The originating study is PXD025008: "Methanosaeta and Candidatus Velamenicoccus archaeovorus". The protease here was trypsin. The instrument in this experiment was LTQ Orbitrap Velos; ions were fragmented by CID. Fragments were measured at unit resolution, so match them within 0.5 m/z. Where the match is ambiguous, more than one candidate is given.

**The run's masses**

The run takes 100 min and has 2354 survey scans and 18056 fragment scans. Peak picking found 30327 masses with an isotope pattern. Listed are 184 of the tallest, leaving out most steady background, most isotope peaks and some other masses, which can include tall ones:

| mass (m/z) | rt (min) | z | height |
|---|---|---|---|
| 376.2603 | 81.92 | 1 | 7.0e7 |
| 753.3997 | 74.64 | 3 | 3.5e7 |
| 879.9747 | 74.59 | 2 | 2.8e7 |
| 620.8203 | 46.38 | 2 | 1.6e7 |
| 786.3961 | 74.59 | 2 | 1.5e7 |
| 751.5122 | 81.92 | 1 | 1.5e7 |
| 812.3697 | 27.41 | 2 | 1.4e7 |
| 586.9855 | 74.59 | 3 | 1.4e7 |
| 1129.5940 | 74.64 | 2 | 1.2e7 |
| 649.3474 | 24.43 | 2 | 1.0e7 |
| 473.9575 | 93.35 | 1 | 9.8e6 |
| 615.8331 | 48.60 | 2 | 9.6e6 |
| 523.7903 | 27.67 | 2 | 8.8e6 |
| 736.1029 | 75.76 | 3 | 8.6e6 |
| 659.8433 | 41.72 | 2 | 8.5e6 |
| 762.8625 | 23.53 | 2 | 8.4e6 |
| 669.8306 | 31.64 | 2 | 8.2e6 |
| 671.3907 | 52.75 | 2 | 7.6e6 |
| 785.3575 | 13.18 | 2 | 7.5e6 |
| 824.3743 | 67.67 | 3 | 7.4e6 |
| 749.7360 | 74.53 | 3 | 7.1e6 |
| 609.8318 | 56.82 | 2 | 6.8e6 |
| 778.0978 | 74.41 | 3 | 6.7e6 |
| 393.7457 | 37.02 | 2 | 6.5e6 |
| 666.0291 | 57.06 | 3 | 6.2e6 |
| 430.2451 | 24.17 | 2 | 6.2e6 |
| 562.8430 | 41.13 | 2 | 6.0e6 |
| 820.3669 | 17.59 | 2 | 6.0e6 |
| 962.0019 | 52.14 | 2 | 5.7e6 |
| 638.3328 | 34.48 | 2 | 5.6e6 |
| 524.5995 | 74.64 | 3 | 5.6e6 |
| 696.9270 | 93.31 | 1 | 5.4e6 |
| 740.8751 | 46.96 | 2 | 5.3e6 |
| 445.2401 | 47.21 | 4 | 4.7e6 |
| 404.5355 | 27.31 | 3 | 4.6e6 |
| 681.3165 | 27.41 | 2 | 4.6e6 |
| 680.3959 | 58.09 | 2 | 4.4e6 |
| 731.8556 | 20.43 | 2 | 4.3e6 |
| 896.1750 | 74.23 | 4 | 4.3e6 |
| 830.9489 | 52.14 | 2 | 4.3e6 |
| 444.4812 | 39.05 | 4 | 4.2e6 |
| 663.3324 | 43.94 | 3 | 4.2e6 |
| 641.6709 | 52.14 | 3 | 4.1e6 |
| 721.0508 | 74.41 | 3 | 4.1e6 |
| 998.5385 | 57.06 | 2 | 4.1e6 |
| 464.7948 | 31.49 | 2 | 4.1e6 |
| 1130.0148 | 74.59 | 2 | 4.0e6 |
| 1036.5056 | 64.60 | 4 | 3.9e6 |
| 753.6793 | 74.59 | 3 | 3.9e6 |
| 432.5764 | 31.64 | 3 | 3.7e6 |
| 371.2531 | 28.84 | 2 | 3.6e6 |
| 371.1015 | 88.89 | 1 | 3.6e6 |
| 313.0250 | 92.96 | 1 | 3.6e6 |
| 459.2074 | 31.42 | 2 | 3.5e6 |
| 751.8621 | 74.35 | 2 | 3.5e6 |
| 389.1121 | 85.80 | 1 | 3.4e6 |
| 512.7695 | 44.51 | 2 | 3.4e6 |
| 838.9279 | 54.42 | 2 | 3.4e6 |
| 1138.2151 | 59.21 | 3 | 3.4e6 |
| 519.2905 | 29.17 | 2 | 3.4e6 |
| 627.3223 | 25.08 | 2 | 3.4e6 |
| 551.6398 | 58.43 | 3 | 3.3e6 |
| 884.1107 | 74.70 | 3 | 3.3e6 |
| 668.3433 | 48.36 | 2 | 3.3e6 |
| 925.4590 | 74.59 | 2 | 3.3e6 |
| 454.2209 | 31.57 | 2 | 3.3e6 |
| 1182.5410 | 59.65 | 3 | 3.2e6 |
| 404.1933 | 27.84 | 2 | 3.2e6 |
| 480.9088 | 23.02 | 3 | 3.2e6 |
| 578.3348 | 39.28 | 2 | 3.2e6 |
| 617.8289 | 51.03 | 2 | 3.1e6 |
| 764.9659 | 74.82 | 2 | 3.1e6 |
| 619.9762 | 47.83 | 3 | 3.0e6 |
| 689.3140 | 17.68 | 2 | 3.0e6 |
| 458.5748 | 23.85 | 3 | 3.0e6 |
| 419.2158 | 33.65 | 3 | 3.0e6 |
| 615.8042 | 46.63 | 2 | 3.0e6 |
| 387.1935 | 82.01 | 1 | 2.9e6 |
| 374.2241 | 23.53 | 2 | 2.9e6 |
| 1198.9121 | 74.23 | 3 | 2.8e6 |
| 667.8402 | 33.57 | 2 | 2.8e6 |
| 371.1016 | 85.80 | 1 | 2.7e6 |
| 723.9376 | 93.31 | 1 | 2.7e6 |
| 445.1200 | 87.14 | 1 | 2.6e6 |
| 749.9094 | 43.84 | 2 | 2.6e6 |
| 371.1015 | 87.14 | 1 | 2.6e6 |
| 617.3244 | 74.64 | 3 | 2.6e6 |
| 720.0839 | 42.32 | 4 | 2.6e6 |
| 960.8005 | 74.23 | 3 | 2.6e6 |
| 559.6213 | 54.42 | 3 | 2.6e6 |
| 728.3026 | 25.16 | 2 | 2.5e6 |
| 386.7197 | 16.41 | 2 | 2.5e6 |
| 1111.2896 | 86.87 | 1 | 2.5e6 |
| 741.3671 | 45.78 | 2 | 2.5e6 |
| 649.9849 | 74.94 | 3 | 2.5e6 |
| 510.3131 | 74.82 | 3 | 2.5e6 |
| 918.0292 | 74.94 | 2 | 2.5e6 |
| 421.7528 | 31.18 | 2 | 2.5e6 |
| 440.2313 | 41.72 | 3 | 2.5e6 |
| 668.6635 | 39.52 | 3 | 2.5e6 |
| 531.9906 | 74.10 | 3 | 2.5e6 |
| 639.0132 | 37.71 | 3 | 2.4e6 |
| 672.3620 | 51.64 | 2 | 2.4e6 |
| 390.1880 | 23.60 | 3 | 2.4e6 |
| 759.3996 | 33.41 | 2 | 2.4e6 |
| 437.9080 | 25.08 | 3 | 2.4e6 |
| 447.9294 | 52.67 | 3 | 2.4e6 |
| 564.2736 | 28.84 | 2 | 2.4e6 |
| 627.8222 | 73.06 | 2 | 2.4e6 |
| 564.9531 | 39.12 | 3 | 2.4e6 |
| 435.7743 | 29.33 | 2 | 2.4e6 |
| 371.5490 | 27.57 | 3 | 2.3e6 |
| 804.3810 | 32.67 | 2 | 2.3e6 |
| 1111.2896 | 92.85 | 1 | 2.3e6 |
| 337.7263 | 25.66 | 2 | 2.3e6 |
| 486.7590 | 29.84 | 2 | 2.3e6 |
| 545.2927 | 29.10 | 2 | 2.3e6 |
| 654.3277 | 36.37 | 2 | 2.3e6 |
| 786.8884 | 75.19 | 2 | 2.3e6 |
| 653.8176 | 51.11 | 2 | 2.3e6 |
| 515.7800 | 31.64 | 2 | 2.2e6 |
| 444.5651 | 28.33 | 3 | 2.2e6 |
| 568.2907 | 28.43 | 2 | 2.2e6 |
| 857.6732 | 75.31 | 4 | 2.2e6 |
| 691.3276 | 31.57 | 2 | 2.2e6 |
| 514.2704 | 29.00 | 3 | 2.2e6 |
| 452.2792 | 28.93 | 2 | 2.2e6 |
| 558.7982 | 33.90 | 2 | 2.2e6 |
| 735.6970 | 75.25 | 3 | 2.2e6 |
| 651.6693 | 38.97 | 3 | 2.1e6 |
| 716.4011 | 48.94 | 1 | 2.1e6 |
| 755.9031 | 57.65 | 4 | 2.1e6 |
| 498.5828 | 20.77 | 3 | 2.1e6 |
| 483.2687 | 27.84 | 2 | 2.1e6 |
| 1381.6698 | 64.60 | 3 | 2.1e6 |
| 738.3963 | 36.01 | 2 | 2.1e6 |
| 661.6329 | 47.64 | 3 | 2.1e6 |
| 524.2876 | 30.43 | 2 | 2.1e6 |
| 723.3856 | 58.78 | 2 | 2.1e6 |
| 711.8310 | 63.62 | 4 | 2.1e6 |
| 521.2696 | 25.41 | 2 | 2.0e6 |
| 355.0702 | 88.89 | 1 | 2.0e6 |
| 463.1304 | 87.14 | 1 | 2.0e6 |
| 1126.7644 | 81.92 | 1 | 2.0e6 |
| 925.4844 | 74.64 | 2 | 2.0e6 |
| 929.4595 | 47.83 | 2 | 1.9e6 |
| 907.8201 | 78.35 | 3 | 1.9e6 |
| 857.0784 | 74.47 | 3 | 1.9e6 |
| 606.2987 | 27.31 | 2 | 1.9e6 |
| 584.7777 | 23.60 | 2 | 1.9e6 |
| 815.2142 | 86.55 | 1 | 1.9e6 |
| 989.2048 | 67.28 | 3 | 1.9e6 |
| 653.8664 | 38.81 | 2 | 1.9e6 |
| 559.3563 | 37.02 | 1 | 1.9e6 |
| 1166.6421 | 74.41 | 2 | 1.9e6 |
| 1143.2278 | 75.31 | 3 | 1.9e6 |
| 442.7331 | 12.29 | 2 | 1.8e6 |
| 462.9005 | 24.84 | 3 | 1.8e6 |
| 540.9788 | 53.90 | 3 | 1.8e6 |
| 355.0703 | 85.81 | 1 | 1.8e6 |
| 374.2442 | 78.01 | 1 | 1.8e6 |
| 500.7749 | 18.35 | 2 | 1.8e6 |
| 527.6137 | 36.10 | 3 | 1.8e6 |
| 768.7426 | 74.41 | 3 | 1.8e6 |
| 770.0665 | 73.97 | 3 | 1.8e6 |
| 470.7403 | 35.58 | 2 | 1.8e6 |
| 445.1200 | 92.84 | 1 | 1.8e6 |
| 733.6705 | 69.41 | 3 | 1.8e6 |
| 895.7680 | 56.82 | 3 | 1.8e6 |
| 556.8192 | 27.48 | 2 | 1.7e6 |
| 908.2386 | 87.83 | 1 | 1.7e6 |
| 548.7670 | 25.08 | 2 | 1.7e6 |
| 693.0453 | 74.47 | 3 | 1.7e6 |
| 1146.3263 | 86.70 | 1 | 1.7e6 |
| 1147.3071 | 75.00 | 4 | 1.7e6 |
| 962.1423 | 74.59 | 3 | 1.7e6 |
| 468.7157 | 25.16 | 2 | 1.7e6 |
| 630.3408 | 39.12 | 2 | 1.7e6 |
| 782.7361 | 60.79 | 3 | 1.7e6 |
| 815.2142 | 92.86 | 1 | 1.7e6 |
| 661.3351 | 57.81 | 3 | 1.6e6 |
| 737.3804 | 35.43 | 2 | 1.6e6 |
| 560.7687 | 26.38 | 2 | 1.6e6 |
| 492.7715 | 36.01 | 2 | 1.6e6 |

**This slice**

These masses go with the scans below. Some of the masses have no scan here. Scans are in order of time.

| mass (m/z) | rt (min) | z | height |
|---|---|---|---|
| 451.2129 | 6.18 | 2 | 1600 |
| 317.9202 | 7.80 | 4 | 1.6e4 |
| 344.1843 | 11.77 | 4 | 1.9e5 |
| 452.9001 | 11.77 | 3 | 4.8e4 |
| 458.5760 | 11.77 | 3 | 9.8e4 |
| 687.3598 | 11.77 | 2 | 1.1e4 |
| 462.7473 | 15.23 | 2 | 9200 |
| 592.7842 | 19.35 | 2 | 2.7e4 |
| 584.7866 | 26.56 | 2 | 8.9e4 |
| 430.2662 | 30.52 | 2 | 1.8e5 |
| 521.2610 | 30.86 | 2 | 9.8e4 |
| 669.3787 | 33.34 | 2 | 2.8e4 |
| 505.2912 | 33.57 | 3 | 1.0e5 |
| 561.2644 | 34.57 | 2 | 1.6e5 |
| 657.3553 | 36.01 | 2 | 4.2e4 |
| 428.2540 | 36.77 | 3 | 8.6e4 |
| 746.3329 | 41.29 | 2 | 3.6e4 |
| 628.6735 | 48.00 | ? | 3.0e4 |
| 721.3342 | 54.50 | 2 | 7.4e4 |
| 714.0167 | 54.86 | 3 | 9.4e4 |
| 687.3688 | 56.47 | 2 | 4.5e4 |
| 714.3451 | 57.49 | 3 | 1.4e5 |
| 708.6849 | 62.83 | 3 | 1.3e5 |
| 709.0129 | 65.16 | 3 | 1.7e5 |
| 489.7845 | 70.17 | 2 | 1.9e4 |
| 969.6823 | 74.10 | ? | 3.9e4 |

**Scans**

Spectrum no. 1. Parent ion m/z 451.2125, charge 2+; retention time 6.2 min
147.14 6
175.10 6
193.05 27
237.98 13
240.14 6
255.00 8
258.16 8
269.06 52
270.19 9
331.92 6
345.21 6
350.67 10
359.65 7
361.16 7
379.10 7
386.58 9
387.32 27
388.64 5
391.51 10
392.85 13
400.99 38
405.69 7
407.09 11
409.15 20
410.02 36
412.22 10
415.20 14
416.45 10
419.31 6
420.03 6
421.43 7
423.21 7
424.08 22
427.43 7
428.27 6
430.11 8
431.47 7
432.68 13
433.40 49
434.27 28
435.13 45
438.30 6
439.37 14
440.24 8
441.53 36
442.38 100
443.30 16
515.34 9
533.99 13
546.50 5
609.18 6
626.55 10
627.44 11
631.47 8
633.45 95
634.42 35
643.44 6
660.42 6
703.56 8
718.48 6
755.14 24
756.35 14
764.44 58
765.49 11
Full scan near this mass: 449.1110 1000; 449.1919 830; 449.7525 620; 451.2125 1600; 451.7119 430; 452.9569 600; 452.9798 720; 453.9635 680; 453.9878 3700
What it could be:
* HMSGNVEK (confidence 70%)
* something unlisted (confidence 30%)
Fragment assignments: 147.14 [y1], 633.45 [y6], 764.44 [y7], 269.06 [b2], 755.14 [b7], 258.16 [y2-H2O], 609.18 [b6-NH3], 442.38 [prec-H2O(2+)], 634.42 [y6 isotope], 765.49 [y7 isotope]

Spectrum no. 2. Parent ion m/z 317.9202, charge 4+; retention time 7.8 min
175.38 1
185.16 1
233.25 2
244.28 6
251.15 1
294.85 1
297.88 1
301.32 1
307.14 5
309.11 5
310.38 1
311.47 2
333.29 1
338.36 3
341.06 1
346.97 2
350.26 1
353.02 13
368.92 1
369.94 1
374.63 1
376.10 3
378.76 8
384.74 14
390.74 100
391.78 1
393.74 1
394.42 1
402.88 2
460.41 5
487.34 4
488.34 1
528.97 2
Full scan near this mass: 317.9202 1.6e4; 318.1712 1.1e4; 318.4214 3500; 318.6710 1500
What it could be:
* VIHDESTPSRK (confidence 99%)
Fragment assignments: 487.34 [y4], 244.28 [y4(2+)], 338.36 [y6(2+)], 402.88 [y7(2+)], 460.41 [y8(2+)], 528.97 [y9(2+)], 353.02 [y9(3+)], 390.74 [y10(3+)], 384.74 [y10-H2O(3+)], 488.34 [y4 isotope]

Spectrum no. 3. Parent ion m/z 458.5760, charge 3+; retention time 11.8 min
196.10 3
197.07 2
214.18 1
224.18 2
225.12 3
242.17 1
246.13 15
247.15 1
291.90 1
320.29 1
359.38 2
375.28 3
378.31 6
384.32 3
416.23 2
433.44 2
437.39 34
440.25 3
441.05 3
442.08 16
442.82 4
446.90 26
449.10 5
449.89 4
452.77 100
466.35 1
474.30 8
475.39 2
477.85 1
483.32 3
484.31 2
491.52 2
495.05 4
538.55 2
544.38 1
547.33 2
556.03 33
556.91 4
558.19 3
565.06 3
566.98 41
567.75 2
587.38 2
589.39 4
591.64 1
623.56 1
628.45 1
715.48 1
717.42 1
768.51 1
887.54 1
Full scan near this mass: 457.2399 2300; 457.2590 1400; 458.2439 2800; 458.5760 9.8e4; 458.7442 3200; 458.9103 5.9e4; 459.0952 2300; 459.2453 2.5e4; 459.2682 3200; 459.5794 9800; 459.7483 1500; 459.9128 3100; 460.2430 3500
What it could be:
* QLGSDRKDVEAR (confidence 99%)
Fragment assignments: 246.13 [y2], 375.28 [y3], 474.30 [y4], 589.39 [y5], 437.39 [y7(2+)], 495.05 [y8(2+)], 566.98 [y10(2+)], 378.31 [y10(3+)], 565.06 [b10(2+)], 225.12 [b2-NH3], 483.32 [b5-H2O], 384.32 [b7-H2O(2+)], 442.08 [b8-H2O(2+)], 556.03 [b10-H2O(2+)], 452.77 [prec-H2O(3+)], 475.39 [y4 isotope]

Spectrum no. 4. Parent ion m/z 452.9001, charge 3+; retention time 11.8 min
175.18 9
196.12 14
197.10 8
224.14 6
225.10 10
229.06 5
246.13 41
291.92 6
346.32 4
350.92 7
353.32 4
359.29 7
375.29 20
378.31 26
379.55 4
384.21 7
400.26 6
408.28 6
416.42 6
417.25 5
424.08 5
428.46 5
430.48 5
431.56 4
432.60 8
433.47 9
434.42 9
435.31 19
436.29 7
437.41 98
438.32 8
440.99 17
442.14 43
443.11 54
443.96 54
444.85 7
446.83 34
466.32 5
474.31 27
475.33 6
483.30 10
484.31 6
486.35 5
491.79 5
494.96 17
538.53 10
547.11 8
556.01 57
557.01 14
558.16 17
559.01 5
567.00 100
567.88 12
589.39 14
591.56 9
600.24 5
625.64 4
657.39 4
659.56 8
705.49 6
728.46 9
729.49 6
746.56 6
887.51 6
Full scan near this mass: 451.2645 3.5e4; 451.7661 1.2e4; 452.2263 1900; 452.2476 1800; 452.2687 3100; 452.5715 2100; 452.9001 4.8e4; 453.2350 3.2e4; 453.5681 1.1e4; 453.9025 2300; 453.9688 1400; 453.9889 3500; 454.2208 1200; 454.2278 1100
Compared with scan 3, the neutral mass is about 17.03 Da lighter. Shared peaks include scan 3's y2, y3, y4, y5, y7(2+), y8(2+), y10(2+) and y10(3+).
What it could be:
* [-17.0265]-QLGSDRKDVEAR (confidence 99%)
Fragment assignments: 175.18 [y1], 246.13 [y2], 375.29 [y3], 474.31 [y4], 589.39 [y5], 437.41 [y7(2+)], 494.96 [y8(2+)], 538.53 [y9(2+)], 567.00 [y10(2+)], 378.31 [y10(3+)], 225.10 [b2], 442.14 [b8(2+)], 491.79 [b9(2+)], 466.32 [b5-H2O], 433.47 [b8-H2O(2+)], 446.83 [prec-H2O(3+)], 475.33 [y4 isotope]

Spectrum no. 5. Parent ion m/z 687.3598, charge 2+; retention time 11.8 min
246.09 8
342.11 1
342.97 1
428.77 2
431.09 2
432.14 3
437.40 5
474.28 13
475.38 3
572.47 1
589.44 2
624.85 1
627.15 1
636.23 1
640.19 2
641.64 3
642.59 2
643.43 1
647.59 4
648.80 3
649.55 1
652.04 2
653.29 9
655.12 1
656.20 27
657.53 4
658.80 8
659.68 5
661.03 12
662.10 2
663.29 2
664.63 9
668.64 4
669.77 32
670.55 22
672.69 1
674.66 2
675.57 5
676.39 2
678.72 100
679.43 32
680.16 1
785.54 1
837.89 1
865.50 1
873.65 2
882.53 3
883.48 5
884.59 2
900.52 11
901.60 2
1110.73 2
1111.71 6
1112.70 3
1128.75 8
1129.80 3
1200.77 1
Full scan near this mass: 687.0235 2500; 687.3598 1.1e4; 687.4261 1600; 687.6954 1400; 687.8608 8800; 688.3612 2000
The same neutral mass as scan 3, at another charge and at about the same time. Recurring here: scan 3's y2, y4 and y7(2+).
What it could be:
* QLGSDRKDVEAR (confidence 90%)
Fragment assignments: 246.09 [y2], 474.28 [y4], 873.65 [y7], 437.40 [y7(2+)], 657.53 [b6], 900.52 [b8], 1128.75 [b10], 882.53 [b8-H2O], 883.48 [b8-NH3], 1111.71 [b10-NH3], 678.72 [prec-H2O(2+)], 475.38 [y4 isotope], 884.59 [b8-NH3 isotope], 901.60 [b8 isotope], 1112.70 [b10-NH3 isotope], 1129.80 [b10 isotope]

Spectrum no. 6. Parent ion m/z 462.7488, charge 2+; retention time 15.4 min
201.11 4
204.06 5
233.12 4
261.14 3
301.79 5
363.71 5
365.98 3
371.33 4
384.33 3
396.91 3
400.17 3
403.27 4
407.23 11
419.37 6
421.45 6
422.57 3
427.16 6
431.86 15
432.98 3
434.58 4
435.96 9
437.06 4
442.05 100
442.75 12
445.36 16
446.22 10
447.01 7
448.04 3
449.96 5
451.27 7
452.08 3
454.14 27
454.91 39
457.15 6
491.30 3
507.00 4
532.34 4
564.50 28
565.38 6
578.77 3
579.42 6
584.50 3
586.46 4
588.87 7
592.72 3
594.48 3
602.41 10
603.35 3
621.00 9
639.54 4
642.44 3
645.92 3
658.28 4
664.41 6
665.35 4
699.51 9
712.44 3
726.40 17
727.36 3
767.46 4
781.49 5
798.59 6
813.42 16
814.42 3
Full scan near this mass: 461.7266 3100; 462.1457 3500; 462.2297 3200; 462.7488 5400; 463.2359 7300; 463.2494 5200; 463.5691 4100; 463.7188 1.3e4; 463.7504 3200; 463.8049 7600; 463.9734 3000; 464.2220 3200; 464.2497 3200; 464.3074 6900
What it could be: none found

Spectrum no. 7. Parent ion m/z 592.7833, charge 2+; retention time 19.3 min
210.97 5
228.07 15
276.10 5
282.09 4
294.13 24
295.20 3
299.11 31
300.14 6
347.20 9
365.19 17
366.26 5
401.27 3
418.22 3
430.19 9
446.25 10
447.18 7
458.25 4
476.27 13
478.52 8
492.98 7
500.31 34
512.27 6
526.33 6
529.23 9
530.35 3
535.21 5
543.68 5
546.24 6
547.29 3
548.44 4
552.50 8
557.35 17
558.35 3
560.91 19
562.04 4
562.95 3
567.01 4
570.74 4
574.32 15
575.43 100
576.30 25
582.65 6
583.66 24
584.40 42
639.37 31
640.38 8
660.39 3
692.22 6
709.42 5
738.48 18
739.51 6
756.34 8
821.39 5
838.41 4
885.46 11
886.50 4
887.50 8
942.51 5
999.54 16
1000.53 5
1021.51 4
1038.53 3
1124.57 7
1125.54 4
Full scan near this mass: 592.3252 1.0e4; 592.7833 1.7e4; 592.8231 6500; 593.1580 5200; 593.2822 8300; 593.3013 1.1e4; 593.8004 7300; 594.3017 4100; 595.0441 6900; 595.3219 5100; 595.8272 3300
What it could be:
* ANNM[+15.9949]VYETVK (confidence 99%)
Fragment assignments: 347.20 [y3], 476.27 [y4], 639.37 [y5], 738.48 [y6], 885.46 [y7], 999.54 [y8], 500.31 [y8(2+)], 557.35 [y9(2+)], 300.14 [b3], 447.18 [b4], 546.24 [b5], 709.42 [b6], 838.41 [b7], 1038.53 [b9], 458.25 [y4-H2O], 282.09 [b3-H2O], 430.19 [b4-NH3], 529.23 [b5-NH3], 692.22 [b6-NH3], 821.39 [b7-NH3], 1021.51 [b9-NH3], 583.66 [prec-H2O(2+)], 530.35 [b5-NH3 isotope], 547.29 [b5 isotope], 640.38 [y5 isotope], 739.51 [y6 isotope], 886.50 [y7 isotope], 1000.53 [y8 isotope]

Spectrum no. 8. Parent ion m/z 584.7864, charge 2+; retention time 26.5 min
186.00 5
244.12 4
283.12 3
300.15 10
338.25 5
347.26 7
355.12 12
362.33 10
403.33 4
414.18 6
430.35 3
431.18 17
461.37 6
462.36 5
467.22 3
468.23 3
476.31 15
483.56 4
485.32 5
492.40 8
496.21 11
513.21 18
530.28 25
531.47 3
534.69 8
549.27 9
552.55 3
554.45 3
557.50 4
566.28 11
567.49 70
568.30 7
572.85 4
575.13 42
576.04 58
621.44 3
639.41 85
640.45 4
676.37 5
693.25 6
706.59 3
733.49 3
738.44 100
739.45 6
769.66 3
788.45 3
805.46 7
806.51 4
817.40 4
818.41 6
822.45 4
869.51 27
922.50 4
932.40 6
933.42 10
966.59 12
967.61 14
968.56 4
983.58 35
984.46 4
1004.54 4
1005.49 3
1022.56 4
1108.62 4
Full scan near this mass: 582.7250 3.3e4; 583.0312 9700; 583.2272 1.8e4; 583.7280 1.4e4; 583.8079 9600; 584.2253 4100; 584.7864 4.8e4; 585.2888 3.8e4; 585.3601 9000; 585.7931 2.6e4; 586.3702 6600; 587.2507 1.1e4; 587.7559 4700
Compared with scan 7, this peptide measures about 15.99 Da lighter. Shared peaks include that scan's b3, y3, y4, y5 and y6. Moved by the same mass: scan 7's b4 to 431.18, b5 to 530.28, b6 to 693.25, b7 to 822.45, b9 to 1022.56.
What it could be:
* ANNMVYETVK (confidence 99%)
Fragment assignments: 347.26 [y3], 476.31 [y4], 639.41 [y5], 738.44 [y6], 869.51 [y7], 983.58 [y8], 492.40 [y8(2+)], 549.27 [y9(2+)], 186.00 [b2], 300.15 [b3], 431.18 [b4], 530.28 [b5], 693.25 [b6], 822.45 [b7], 1022.56 [b9], 621.44 [y5-H2O], 966.59 [y8-NH3], 283.12 [b3-NH3], 414.18 [b4-NH3], 513.21 [b5-NH3], 676.37 [b6-NH3], 1004.54 [b9-H2O], 576.04 [prec-H2O(2+)], 531.47 [b5 isotope], 640.45 [y5 isotope], 739.45 [y6 isotope], 984.46 [y8 isotope]

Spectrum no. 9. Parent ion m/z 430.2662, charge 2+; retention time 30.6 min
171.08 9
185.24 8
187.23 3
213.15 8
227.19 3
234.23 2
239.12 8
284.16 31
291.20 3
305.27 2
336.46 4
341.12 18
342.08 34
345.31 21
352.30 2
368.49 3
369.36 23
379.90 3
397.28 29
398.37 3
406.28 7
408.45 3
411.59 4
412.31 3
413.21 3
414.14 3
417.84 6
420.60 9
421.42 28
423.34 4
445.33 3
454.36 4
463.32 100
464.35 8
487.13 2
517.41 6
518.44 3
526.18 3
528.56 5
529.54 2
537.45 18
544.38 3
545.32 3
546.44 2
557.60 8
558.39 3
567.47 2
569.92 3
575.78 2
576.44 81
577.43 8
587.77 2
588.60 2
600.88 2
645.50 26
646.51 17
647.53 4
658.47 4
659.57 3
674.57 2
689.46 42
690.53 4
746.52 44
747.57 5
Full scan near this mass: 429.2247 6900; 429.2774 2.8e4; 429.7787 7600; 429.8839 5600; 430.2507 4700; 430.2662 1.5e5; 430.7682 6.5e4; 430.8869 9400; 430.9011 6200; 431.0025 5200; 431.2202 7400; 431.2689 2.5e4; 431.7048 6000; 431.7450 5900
What it could be:
* LGILGTASK (confidence 99%)
Fragment assignments: 234.23 [y2], 305.27 [y3], 406.28 [y4], 463.32 [y5], 576.44 [y6], 689.46 [y7], 345.31 [y7(2+)], 746.52 [y8], 171.08 [b2], 284.16 [b3], 397.28 [b4], 454.36 [b5], 445.33 [y5-H2O], 537.45 [b6-H2O], 369.36 [a4], 421.42 [prec-H2O(2+)], 398.37 [b4 isotope], 464.35 [y5 isotope], 577.43 [y6 isotope], 690.53 [y7 isotope], 747.57 [y8 isotope]

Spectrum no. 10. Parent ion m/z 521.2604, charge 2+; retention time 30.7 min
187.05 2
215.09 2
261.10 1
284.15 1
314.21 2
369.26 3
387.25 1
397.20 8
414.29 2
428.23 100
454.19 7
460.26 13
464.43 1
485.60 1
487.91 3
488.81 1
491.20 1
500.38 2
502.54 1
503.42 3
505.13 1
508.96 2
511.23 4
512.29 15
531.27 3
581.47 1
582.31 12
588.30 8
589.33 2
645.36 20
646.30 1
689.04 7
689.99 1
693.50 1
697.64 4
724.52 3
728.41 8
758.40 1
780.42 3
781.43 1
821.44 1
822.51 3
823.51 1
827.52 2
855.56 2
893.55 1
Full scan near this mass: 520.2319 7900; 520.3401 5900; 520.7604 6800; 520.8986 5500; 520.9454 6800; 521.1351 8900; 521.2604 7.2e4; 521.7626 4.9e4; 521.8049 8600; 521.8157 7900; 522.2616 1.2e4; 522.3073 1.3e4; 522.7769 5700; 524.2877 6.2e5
What it could be:
* ADPLGGAPMGR (confidence 99%)
Fragment assignments: 460.26 [y4], 531.27 [y5], 588.30 [y6], 645.36 [y7], 428.23 [y9(2+)], 397.20 [b4], 454.19 [b5], 511.23 [b6], 582.31 [b7], 369.26 [a4], 512.29 [prec-H2O(2+)], 589.33 [y6 isotope], 646.30 [y7 isotope]

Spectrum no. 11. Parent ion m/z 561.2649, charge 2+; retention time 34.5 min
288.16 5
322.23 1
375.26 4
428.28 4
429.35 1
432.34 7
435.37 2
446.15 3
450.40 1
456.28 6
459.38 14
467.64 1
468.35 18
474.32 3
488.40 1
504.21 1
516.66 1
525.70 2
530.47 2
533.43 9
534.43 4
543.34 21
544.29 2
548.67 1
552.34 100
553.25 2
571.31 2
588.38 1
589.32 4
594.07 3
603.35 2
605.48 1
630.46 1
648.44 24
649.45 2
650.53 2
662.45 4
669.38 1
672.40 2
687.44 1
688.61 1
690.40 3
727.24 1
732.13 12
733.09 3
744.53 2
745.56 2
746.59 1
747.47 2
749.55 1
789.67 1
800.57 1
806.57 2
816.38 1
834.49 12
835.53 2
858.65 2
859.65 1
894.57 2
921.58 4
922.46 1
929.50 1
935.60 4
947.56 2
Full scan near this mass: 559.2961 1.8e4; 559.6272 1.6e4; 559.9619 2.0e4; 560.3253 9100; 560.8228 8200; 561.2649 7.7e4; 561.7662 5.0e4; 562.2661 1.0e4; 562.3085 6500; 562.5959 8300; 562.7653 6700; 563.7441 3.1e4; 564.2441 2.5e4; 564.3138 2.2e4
What it could be:
* ADTWDTGSLR (confidence 99%)
Fragment assignments: 375.26 [y3], 432.34 [y4], 533.43 [y5], 648.44 [y6], 834.49 [y7], 935.60 [y8], 468.35 [y8(2+)], 474.32 [b4], 589.32 [b5], 690.40 [b6], 459.38 [y8-H2O(2+)], 456.28 [b4-H2O], 571.31 [b5-H2O], 672.40 [b6-H2O], 662.45 [a6], 552.34 [prec-H2O(2+)], 534.43 [y5 isotope], 649.45 [y6 isotope], 835.53 [y7 isotope]

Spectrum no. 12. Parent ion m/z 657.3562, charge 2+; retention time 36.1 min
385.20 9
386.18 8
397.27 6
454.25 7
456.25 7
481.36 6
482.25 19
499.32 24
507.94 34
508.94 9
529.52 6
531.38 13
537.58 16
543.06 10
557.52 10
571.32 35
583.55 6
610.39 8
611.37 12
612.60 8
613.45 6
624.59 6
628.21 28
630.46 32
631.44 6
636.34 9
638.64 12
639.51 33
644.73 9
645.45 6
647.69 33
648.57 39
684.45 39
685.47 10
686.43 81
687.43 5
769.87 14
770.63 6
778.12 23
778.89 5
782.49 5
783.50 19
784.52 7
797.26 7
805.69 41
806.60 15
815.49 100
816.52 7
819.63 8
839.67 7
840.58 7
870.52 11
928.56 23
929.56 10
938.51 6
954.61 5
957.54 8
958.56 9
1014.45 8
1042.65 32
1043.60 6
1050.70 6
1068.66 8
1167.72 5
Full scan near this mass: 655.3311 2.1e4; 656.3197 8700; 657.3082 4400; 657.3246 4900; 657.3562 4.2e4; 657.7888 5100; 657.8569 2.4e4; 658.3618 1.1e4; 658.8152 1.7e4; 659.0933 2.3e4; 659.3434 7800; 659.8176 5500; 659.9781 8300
What it could be:
* TAVNIEPETIAR (confidence 99%)
Fragment assignments: 686.43 [y6], 815.49 [y7], 928.56 [y8], 1042.65 [y9], 499.32 [b5], 1068.66 [b10], 481.36 [b5-H2O], 482.25 [b5-NH3], 610.39 [b6-H2O], 611.37 [b6-NH3], 938.51 [b9-NH3], 1050.70 [b10-H2O], 571.32 [y10(2+) or y5-H2O], 648.57 [prec-H2O(2+)], 687.43 [y6 isotope], 816.52 [y7 isotope], 929.56 [y8 isotope], 1043.60 [y9 isotope]

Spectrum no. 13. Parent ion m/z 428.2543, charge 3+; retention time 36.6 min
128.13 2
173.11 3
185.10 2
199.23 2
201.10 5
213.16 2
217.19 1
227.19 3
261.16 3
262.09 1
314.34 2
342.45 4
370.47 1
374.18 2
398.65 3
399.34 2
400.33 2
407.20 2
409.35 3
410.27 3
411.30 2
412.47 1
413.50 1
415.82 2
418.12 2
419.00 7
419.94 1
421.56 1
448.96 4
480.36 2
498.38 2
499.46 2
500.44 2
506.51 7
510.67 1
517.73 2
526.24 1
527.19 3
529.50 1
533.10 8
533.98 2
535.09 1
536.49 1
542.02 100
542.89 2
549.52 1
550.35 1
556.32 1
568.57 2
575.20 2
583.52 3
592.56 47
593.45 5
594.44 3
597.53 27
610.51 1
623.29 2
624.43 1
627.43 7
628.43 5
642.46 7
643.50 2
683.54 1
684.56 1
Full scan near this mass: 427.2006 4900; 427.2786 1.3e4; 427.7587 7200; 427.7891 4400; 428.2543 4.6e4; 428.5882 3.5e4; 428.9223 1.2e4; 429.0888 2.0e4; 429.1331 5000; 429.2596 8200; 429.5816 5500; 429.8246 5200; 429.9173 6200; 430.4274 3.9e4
What it could be:
* VTADVLGGIRGPK (confidence 99%)
Fragment assignments: 627.43 [y6], 399.34 [y8(2+)], 448.96 [y9(2+)], 506.51 [y10(2+)], 542.02 [y11(2+)], 592.56 [y12(2+)], 201.10 [b2], 227.19 [y2-NH3], 173.11 [a2]

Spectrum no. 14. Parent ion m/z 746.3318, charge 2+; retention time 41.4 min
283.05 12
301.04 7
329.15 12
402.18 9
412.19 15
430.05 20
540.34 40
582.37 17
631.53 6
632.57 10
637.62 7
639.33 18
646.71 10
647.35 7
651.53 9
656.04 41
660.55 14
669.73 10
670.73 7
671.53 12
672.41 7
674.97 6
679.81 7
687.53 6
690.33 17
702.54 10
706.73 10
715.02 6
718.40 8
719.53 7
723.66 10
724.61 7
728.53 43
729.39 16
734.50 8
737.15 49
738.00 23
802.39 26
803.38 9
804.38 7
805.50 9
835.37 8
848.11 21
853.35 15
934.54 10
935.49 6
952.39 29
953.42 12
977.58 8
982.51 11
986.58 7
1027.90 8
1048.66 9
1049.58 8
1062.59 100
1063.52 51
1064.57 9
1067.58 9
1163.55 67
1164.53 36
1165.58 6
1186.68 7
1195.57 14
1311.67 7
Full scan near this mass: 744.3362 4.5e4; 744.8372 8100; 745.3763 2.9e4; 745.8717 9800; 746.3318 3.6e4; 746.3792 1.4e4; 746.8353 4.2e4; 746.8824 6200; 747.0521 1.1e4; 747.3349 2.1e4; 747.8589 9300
What it could be:
* GDGVTPYYVDKDY (confidence 99%)
Fragment assignments: 540.34 [y4], 639.33 [y5], 802.39 [y6], 1062.59 [y8], 1163.55 [y9], 582.37 [y9(2+)], 660.55 [y11(2+)], 329.15 [b4], 690.33 [b7], 853.35 [b8], 952.39 [b9], 1067.58 [b10], 1195.57 [b11], 656.04 [b12(2+)], 412.19 [b5-H2O], 835.37 [b8-H2O], 934.54 [b9-H2O], 301.04 [a4], 402.18 [a5], 737.15 [prec-H2O(2+)], 803.38 [y6 isotope], 935.49 [b9-H2O isotope], 953.42 [b9 isotope], 1063.52 [y8 isotope], 1164.53 [y9 isotope]

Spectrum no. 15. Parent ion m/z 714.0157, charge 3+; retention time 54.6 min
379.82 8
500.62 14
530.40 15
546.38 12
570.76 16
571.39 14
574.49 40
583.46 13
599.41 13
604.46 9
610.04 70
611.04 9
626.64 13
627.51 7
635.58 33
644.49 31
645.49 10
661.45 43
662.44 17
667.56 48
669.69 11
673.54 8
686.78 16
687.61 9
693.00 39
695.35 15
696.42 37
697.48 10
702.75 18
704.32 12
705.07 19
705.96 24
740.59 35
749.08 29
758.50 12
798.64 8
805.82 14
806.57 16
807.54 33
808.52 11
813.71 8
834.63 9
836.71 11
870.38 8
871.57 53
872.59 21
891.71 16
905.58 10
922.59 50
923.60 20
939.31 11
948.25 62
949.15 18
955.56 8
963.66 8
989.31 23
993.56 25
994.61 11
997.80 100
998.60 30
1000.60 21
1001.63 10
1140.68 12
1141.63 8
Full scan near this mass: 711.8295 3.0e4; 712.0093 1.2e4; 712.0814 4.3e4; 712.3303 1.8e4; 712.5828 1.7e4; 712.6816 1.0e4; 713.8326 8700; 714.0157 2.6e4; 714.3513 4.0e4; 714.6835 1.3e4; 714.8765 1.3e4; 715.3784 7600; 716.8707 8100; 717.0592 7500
What it could be:
* REFLDPIEM[+15.9949]ADYNGNLVK (confidence 99%)
Fragment assignments: 530.40 [y5], 644.49 [y6], 807.54 [y7], 922.59 [y8], 993.56 [y9], 1140.68 [y10], 570.76 [y10(2+)], 635.58 [y11(2+)], 740.59 [y13(2+)], 546.38 [b4], 661.45 [b5], 758.50 [b6], 379.82 [b6(2+)], 871.57 [b7], 1000.60 [b8], 574.49 [b9(2+)], 610.04 [b10(2+)], 667.56 [b11(2+)], 749.08 [b12(2+)], 834.63 [b14(2+)], 891.71 [b15(2+)], 948.25 [b16(2+)], 997.80 [b17(2+)], 645.49 [y6 isotope], 662.44 [b5 isotope], 808.52 [y7 isotope], 872.59 [b7 isotope], 923.60 [y8 isotope], 994.61 [y9 isotope], 1001.63 [b8 isotope], 1141.63 [y10 isotope]

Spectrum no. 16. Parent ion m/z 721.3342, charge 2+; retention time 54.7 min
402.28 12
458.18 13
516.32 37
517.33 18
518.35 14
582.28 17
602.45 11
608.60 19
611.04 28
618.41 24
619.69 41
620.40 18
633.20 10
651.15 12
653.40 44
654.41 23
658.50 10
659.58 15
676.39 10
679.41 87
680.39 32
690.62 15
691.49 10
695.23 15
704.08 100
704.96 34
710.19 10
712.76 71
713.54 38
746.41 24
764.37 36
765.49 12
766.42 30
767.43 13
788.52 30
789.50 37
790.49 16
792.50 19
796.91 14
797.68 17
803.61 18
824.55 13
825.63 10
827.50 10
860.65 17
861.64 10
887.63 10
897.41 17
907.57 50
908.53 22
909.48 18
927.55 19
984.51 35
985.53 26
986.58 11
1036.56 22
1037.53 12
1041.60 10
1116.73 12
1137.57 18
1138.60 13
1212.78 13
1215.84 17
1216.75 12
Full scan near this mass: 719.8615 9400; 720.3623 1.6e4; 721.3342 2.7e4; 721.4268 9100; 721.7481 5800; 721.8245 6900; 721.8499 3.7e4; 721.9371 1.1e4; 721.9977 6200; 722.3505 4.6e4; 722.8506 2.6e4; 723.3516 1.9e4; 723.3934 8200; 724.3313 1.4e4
What it could be:
* AGDTLSMIADEYR (confidence 90%)
Fragment assignments: 582.28 [y4], 653.40 [y5], 766.42 [y6], 897.41 [y7], 984.51 [y8], 458.18 [b5], 676.39 [b7], 789.50 [b8], 860.65 [b9], 712.76 [prec-H2O(2+)], 654.41 [y5 isotope], 767.43 [y6 isotope], 790.49 [b8 isotope], 861.64 [b9 isotope], 985.53 [y8 isotope]

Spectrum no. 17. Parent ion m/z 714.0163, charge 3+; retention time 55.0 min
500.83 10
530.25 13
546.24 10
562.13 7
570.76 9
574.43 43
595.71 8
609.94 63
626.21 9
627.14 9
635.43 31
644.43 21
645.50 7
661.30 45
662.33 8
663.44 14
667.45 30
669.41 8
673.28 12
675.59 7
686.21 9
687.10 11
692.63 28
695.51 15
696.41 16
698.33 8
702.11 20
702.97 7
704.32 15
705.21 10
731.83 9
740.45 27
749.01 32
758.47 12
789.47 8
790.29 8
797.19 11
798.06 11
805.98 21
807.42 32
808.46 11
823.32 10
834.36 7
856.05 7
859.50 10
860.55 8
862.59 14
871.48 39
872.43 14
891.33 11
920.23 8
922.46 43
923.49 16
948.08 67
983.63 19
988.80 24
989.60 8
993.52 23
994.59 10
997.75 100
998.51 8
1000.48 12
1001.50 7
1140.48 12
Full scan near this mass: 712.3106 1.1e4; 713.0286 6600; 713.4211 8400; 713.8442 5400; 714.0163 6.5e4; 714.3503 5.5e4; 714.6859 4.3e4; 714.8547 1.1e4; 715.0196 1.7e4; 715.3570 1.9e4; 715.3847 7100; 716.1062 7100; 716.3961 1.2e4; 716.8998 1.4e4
Same precursor as scan 15 and at about the same time. The peaks in common include scan 15's y5, y6, y7, y8, y9, y10, y10(2+) and y11(2+).
What it could be:
* REFLDPIEM[+15.9949]ADYNGNLVK (confidence 99%)
Fragment assignments: 530.25 [y5], 644.43 [y6], 807.42 [y7], 922.46 [y8], 993.52 [y9], 1140.48 [y10], 570.76 [y10(2+)], 635.43 [y11(2+)], 798.06 [y14(2+)], 546.24 [b4], 661.30 [b5], 758.47 [b6], 871.48 [b7], 1000.48 [b8], 500.83 [b8(2+)], 574.43 [b9(2+)], 609.94 [b10(2+)], 667.45 [b11(2+)], 749.01 [b12(2+)], 805.98 [b13(2+)], 834.36 [b14(2+)], 891.33 [b15(2+)], 948.08 [b16(2+)], 997.75 [b17(2+)], 645.50 [y6 isotope], 662.33 [b5 isotope], 808.46 [y7 isotope], 872.43 [b7 isotope], 923.49 [y8 isotope], 994.59 [y9 isotope], 1001.50 [b8 isotope]

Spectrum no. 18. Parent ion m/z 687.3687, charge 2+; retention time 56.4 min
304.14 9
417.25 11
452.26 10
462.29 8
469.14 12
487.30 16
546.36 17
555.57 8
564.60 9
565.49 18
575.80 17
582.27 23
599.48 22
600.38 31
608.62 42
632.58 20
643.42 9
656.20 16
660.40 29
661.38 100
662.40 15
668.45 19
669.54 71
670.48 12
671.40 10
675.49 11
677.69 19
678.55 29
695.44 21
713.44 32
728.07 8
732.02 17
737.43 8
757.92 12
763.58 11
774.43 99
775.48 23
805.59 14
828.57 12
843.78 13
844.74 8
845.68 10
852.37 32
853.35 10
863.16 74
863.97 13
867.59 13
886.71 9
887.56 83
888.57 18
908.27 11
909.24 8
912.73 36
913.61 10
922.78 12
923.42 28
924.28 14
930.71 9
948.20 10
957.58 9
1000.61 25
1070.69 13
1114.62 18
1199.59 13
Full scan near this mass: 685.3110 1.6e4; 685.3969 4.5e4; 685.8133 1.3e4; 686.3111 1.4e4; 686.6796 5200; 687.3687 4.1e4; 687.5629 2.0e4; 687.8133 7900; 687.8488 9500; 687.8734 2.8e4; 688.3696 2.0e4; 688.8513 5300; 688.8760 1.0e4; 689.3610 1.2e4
What it could be:
* GTSQLLLDELER (confidence 99%)
Fragment assignments: 304.14 [y2], 417.25 [y3], 546.36 [y4], 661.38 [y5], 774.43 [y6], 887.56 [y7], 1000.61 [y8], 608.62 [y10(2+)], 487.30 [b5], 600.38 [b6], 713.44 [b7], 828.57 [b8], 957.58 [b9], 1070.69 [b10], 1199.59 [b11], 582.27 [b6-H2O], 695.44 [b7-H2O], 678.55 [prec-H2O(2+)], 662.40 [y5 isotope], 775.48 [y6 isotope], 888.57 [y7 isotope]

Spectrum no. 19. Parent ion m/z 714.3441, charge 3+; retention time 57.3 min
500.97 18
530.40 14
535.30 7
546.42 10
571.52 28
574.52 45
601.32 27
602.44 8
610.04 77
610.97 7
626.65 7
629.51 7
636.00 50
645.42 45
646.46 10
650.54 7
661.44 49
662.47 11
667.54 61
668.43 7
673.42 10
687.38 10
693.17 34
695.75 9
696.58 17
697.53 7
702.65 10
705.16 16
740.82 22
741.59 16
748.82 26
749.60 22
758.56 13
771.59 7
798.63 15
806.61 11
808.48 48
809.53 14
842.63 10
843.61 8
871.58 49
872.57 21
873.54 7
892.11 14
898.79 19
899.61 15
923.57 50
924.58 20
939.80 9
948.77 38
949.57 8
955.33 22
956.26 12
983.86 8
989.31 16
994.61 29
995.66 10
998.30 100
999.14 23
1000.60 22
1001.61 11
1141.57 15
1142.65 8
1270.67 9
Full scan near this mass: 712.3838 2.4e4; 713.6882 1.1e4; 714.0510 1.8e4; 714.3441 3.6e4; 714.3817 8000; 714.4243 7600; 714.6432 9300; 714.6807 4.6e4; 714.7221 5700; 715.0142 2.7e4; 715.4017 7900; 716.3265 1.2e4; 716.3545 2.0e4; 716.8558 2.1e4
Against scan 17, the neutral mass is about 0.98 Da heavier. The peaks in common include that scan's b6, b7, b8, b8(2+), b9(2+), b10(2+), b11(2+) and y5.
What it could be:
* REFLDPIEM[+15.9949]ADYN[+0.9840]GNLVK (confidence 98%)
Fragment assignments: 530.40 [y5], 645.42 [y6], 808.48 [y7], 923.57 [y8], 994.61 [y9], 1141.57 [y10], 571.52 [y10(2+)], 1270.67 [y11], 636.00 [y11(2+)], 798.63 [y14(2+)], 546.42 [b4], 661.44 [b5], 758.56 [b6], 871.58 [b7], 1000.60 [b8], 500.97 [b8(2+)], 574.52 [b9(2+)], 610.04 [b10(2+)], 667.54 [b11(2+)], 806.61 [b13(2+)], 892.11 [b15(2+)], 948.77 [b16(2+)], 998.30 [b17(2+)], 646.46 [y6 isotope], 662.47 [b5 isotope], 809.53 [y7 isotope], 872.57 [b7 isotope], 924.58 [y8 isotope], 995.66 [y9 isotope], 1001.61 [b8 isotope], 1142.65 [y10 isotope]

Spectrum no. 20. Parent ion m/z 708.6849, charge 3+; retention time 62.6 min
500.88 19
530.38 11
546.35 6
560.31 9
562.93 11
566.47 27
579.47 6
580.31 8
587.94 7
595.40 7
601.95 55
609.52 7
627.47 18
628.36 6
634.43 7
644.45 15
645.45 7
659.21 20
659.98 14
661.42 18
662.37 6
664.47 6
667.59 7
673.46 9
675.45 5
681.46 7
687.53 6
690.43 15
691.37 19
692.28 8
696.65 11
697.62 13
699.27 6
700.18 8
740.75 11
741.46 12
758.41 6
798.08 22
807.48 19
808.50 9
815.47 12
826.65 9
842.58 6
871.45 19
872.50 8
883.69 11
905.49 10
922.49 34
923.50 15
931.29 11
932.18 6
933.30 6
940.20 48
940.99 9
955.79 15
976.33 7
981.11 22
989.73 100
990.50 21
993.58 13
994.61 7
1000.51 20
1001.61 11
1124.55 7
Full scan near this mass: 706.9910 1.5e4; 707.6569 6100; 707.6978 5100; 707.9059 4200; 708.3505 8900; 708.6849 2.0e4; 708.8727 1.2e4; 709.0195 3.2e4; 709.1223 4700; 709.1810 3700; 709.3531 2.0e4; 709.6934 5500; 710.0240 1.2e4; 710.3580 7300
Relative to scan 15, this peptide measures about 15.99 Da lighter. The peaks in common include that scan's b6, b7, b8, y5, y6, y7, y8 and y9. Shifted by that mass, divided by the ion's charge: scan 15's b9(2+) to 566.47, b10(2+) to 601.95, b14(2+) to 826.65, b15(2+) to 883.69, b16(2+) to 940.20.
What it could be:
* REFLDPIEMADYNGNLVK (confidence 99%)
Fragment assignments: 530.38 [y5], 644.45 [y6], 807.48 [y7], 922.49 [y8], 993.58 [y9], 1124.55 [y10], 562.93 [y10(2+)], 627.47 [y11(2+)], 546.35 [b4], 661.42 [b5], 758.41 [b6], 871.45 [b7], 1000.51 [b8], 500.88 [b8(2+)], 566.47 [b9(2+)], 601.95 [b10(2+)], 798.08 [b13(2+)], 826.65 [b14(2+)], 883.69 [b15(2+)], 940.20 [b16(2+)], 989.73 [b17(2+)], 905.49 [y8-NH3], 645.45 [y6 isotope], 662.37 [b5 isotope], 808.50 [y7 isotope], 872.50 [b7 isotope], 923.50 [y8 isotope], 994.61 [y9 isotope], 1001.61 [b8 isotope]

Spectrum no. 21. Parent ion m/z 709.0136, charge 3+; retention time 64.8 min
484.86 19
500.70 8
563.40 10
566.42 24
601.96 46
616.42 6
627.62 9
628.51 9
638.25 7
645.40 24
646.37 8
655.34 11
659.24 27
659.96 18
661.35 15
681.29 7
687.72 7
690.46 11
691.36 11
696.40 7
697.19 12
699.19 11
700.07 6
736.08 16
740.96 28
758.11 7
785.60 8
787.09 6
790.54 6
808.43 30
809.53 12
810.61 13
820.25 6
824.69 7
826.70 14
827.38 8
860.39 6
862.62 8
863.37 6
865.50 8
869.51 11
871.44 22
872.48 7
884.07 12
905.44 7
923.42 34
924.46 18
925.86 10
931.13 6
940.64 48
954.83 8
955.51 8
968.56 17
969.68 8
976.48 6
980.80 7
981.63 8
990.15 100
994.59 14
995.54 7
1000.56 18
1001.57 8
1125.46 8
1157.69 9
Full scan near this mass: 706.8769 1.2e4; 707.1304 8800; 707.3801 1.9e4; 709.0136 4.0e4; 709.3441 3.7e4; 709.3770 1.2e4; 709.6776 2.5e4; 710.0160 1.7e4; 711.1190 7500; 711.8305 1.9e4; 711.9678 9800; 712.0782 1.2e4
Compared with scan 20, this peptide measures about 0.99 Da heavier. The peaks in common include scan 20's b7, b8, b9(2+), b10(2+), b15(2+), b16(2+), b17(2+) and y10(2+).
What it could be:
* REFLDPIEMADYN[+0.9840]GNLVK (confidence 80%)
* REFLDPIEMADYNGN[+0.9840]LVK (confidence 15%)
The peaks do not settle the modification site.
Fragment assignments for the leading candidate: 645.40 [y6], 808.43 [y7], 923.42 [y8], 994.59 [y9], 1125.46 [y10], 563.40 [y10(2+)], 661.35 [b5], 871.44 [b7], 1000.56 [b8], 566.42 [b9(2+)], 601.96 [b10(2+)], 659.24 [b11(2+)], 740.96 [b12(2+)], 884.07 [b15(2+)], 940.64 [b16(2+)], 990.15 [b17(2+)], 905.44 [y8-H2O], 646.37 [y6 isotope], 809.53 [y7 isotope], 872.48 [b7 isotope], 924.46 [y8 isotope], 995.54 [y9 isotope], 1001.57 [b8 isotope]

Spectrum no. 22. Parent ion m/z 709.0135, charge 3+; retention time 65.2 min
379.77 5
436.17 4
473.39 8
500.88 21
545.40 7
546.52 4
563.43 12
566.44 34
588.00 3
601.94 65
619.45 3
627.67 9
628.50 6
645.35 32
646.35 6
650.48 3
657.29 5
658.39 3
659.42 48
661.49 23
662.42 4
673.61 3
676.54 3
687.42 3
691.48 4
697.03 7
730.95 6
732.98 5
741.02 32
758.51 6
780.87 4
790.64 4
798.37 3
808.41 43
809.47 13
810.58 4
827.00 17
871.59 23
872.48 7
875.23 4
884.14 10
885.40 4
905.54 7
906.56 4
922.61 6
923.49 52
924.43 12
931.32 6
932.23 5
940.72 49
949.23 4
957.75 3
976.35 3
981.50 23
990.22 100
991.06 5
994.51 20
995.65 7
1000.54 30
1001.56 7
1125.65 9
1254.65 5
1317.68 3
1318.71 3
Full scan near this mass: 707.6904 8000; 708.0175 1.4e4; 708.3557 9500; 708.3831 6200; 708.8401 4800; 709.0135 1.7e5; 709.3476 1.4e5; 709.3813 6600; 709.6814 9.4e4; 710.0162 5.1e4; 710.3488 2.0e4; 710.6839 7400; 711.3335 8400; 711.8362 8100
Compared with scan 20, the neutral mass is about 0.99 Da heavier. Shared peaks include that scan's b8(2+), b9(2+), b10(2+), b13(2+), b14(2+), b15(2+), b17(2+) and y11(2+).
What it could be:
* REFLDPIEMADYN[+0.9840]GNLVK (confidence 98%)
Fragment assignments: 473.39 [y4], 645.35 [y6], 808.41 [y7], 923.49 [y8], 994.51 [y9], 1125.65 [y10], 563.43 [y10(2+)], 1254.65 [y11], 627.67 [y11(2+)], 732.98 [y13(2+)], 661.49 [b5], 758.51 [b6], 379.77 [b6(2+)], 871.59 [b7], 1000.54 [b8], 500.88 [b8(2+)], 566.44 [b9(2+)], 601.94 [b10(2+)], 1317.68 [b11], 659.42 [b11(2+)], 741.02 [b12(2+)], 798.37 [b13(2+)], 827.00 [b14(2+)], 884.14 [b15(2+)], 940.72 [b16(2+)], 990.22 [b17(2+)], 905.54 [y8-H2O], 646.35 [y6 isotope], 662.42 [b5 isotope], 809.47 [y7 isotope], 872.48 [b7 isotope], 924.43 [y8 isotope], 995.65 [y9 isotope], 1001.56 [b8 isotope], 1318.71 [b11 isotope]

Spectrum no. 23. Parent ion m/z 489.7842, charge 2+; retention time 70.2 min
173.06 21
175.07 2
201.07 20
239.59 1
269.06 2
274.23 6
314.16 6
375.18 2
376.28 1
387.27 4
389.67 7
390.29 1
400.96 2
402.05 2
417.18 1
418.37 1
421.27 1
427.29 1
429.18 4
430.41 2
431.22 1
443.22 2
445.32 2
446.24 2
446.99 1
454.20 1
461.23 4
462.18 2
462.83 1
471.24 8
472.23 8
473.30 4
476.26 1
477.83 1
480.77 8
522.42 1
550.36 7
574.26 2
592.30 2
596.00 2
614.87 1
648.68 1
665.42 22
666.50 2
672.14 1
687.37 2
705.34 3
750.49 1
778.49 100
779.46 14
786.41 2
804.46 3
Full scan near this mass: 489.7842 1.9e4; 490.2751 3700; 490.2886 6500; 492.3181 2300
What it could be:
* SILDYLVR (confidence 99%)
Fragment assignments: 175.07 [y1], 274.23 [y2], 387.27 [y3], 550.36 [y4], 665.42 [y5], 778.49 [y6], 389.67 [y6(2+)], 201.07 [b2], 314.16 [b3], 429.18 [b4], 592.30 [b5], 705.34 [b6], 804.46 [b7], 687.37 [b6-H2O], 786.41 [b7-H2O], 173.06 [a2], 480.77 [prec-H2O(2+)], 666.50 [y5 isotope], 779.46 [y6 isotope]

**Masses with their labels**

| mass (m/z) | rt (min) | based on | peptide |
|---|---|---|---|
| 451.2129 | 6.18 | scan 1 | HMSGNVEK (uncertain) |
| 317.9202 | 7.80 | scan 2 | VIHDESTPSRK |
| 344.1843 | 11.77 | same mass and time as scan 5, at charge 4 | QLGSDRKDVEAR |
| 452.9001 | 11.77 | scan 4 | [-17.0265]-QLGSDRKDVEAR |
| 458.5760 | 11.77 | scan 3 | QLGSDRKDVEAR |
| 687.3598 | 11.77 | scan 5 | QLGSDRKDVEAR |
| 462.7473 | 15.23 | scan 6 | unknown |
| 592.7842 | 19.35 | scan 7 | ANNM[+15.9949]VYETVK |
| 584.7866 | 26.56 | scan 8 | ANNMVYETVK |
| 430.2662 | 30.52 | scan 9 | LGILGTASK |
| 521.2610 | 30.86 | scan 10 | ADPLGGAPMGR |
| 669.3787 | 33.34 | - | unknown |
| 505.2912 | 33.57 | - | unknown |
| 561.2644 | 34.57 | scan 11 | ADTWDTGSLR |
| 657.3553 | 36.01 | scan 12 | TAVNIEPETIAR |
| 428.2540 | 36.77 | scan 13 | VTADVLGGIRGPK |
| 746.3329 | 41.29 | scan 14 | GDGVTPYYVDKDY |
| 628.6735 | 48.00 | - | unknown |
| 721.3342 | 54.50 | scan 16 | AGDTLSMIADEYR |
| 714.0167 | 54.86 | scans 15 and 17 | REFLDPIEM[+15.9949]ADYNGNLVK |
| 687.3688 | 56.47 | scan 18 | GTSQLLLDELER |
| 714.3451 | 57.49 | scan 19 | REFLDPIEM[+15.9949]ADYN[+0.9840]GNLVK |
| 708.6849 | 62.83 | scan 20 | REFLDPIEMADYNGNLVK |
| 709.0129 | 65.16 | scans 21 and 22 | REFLDPIEMADYN[+0.9840]GNLVK |
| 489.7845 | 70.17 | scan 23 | SILDYLVR |
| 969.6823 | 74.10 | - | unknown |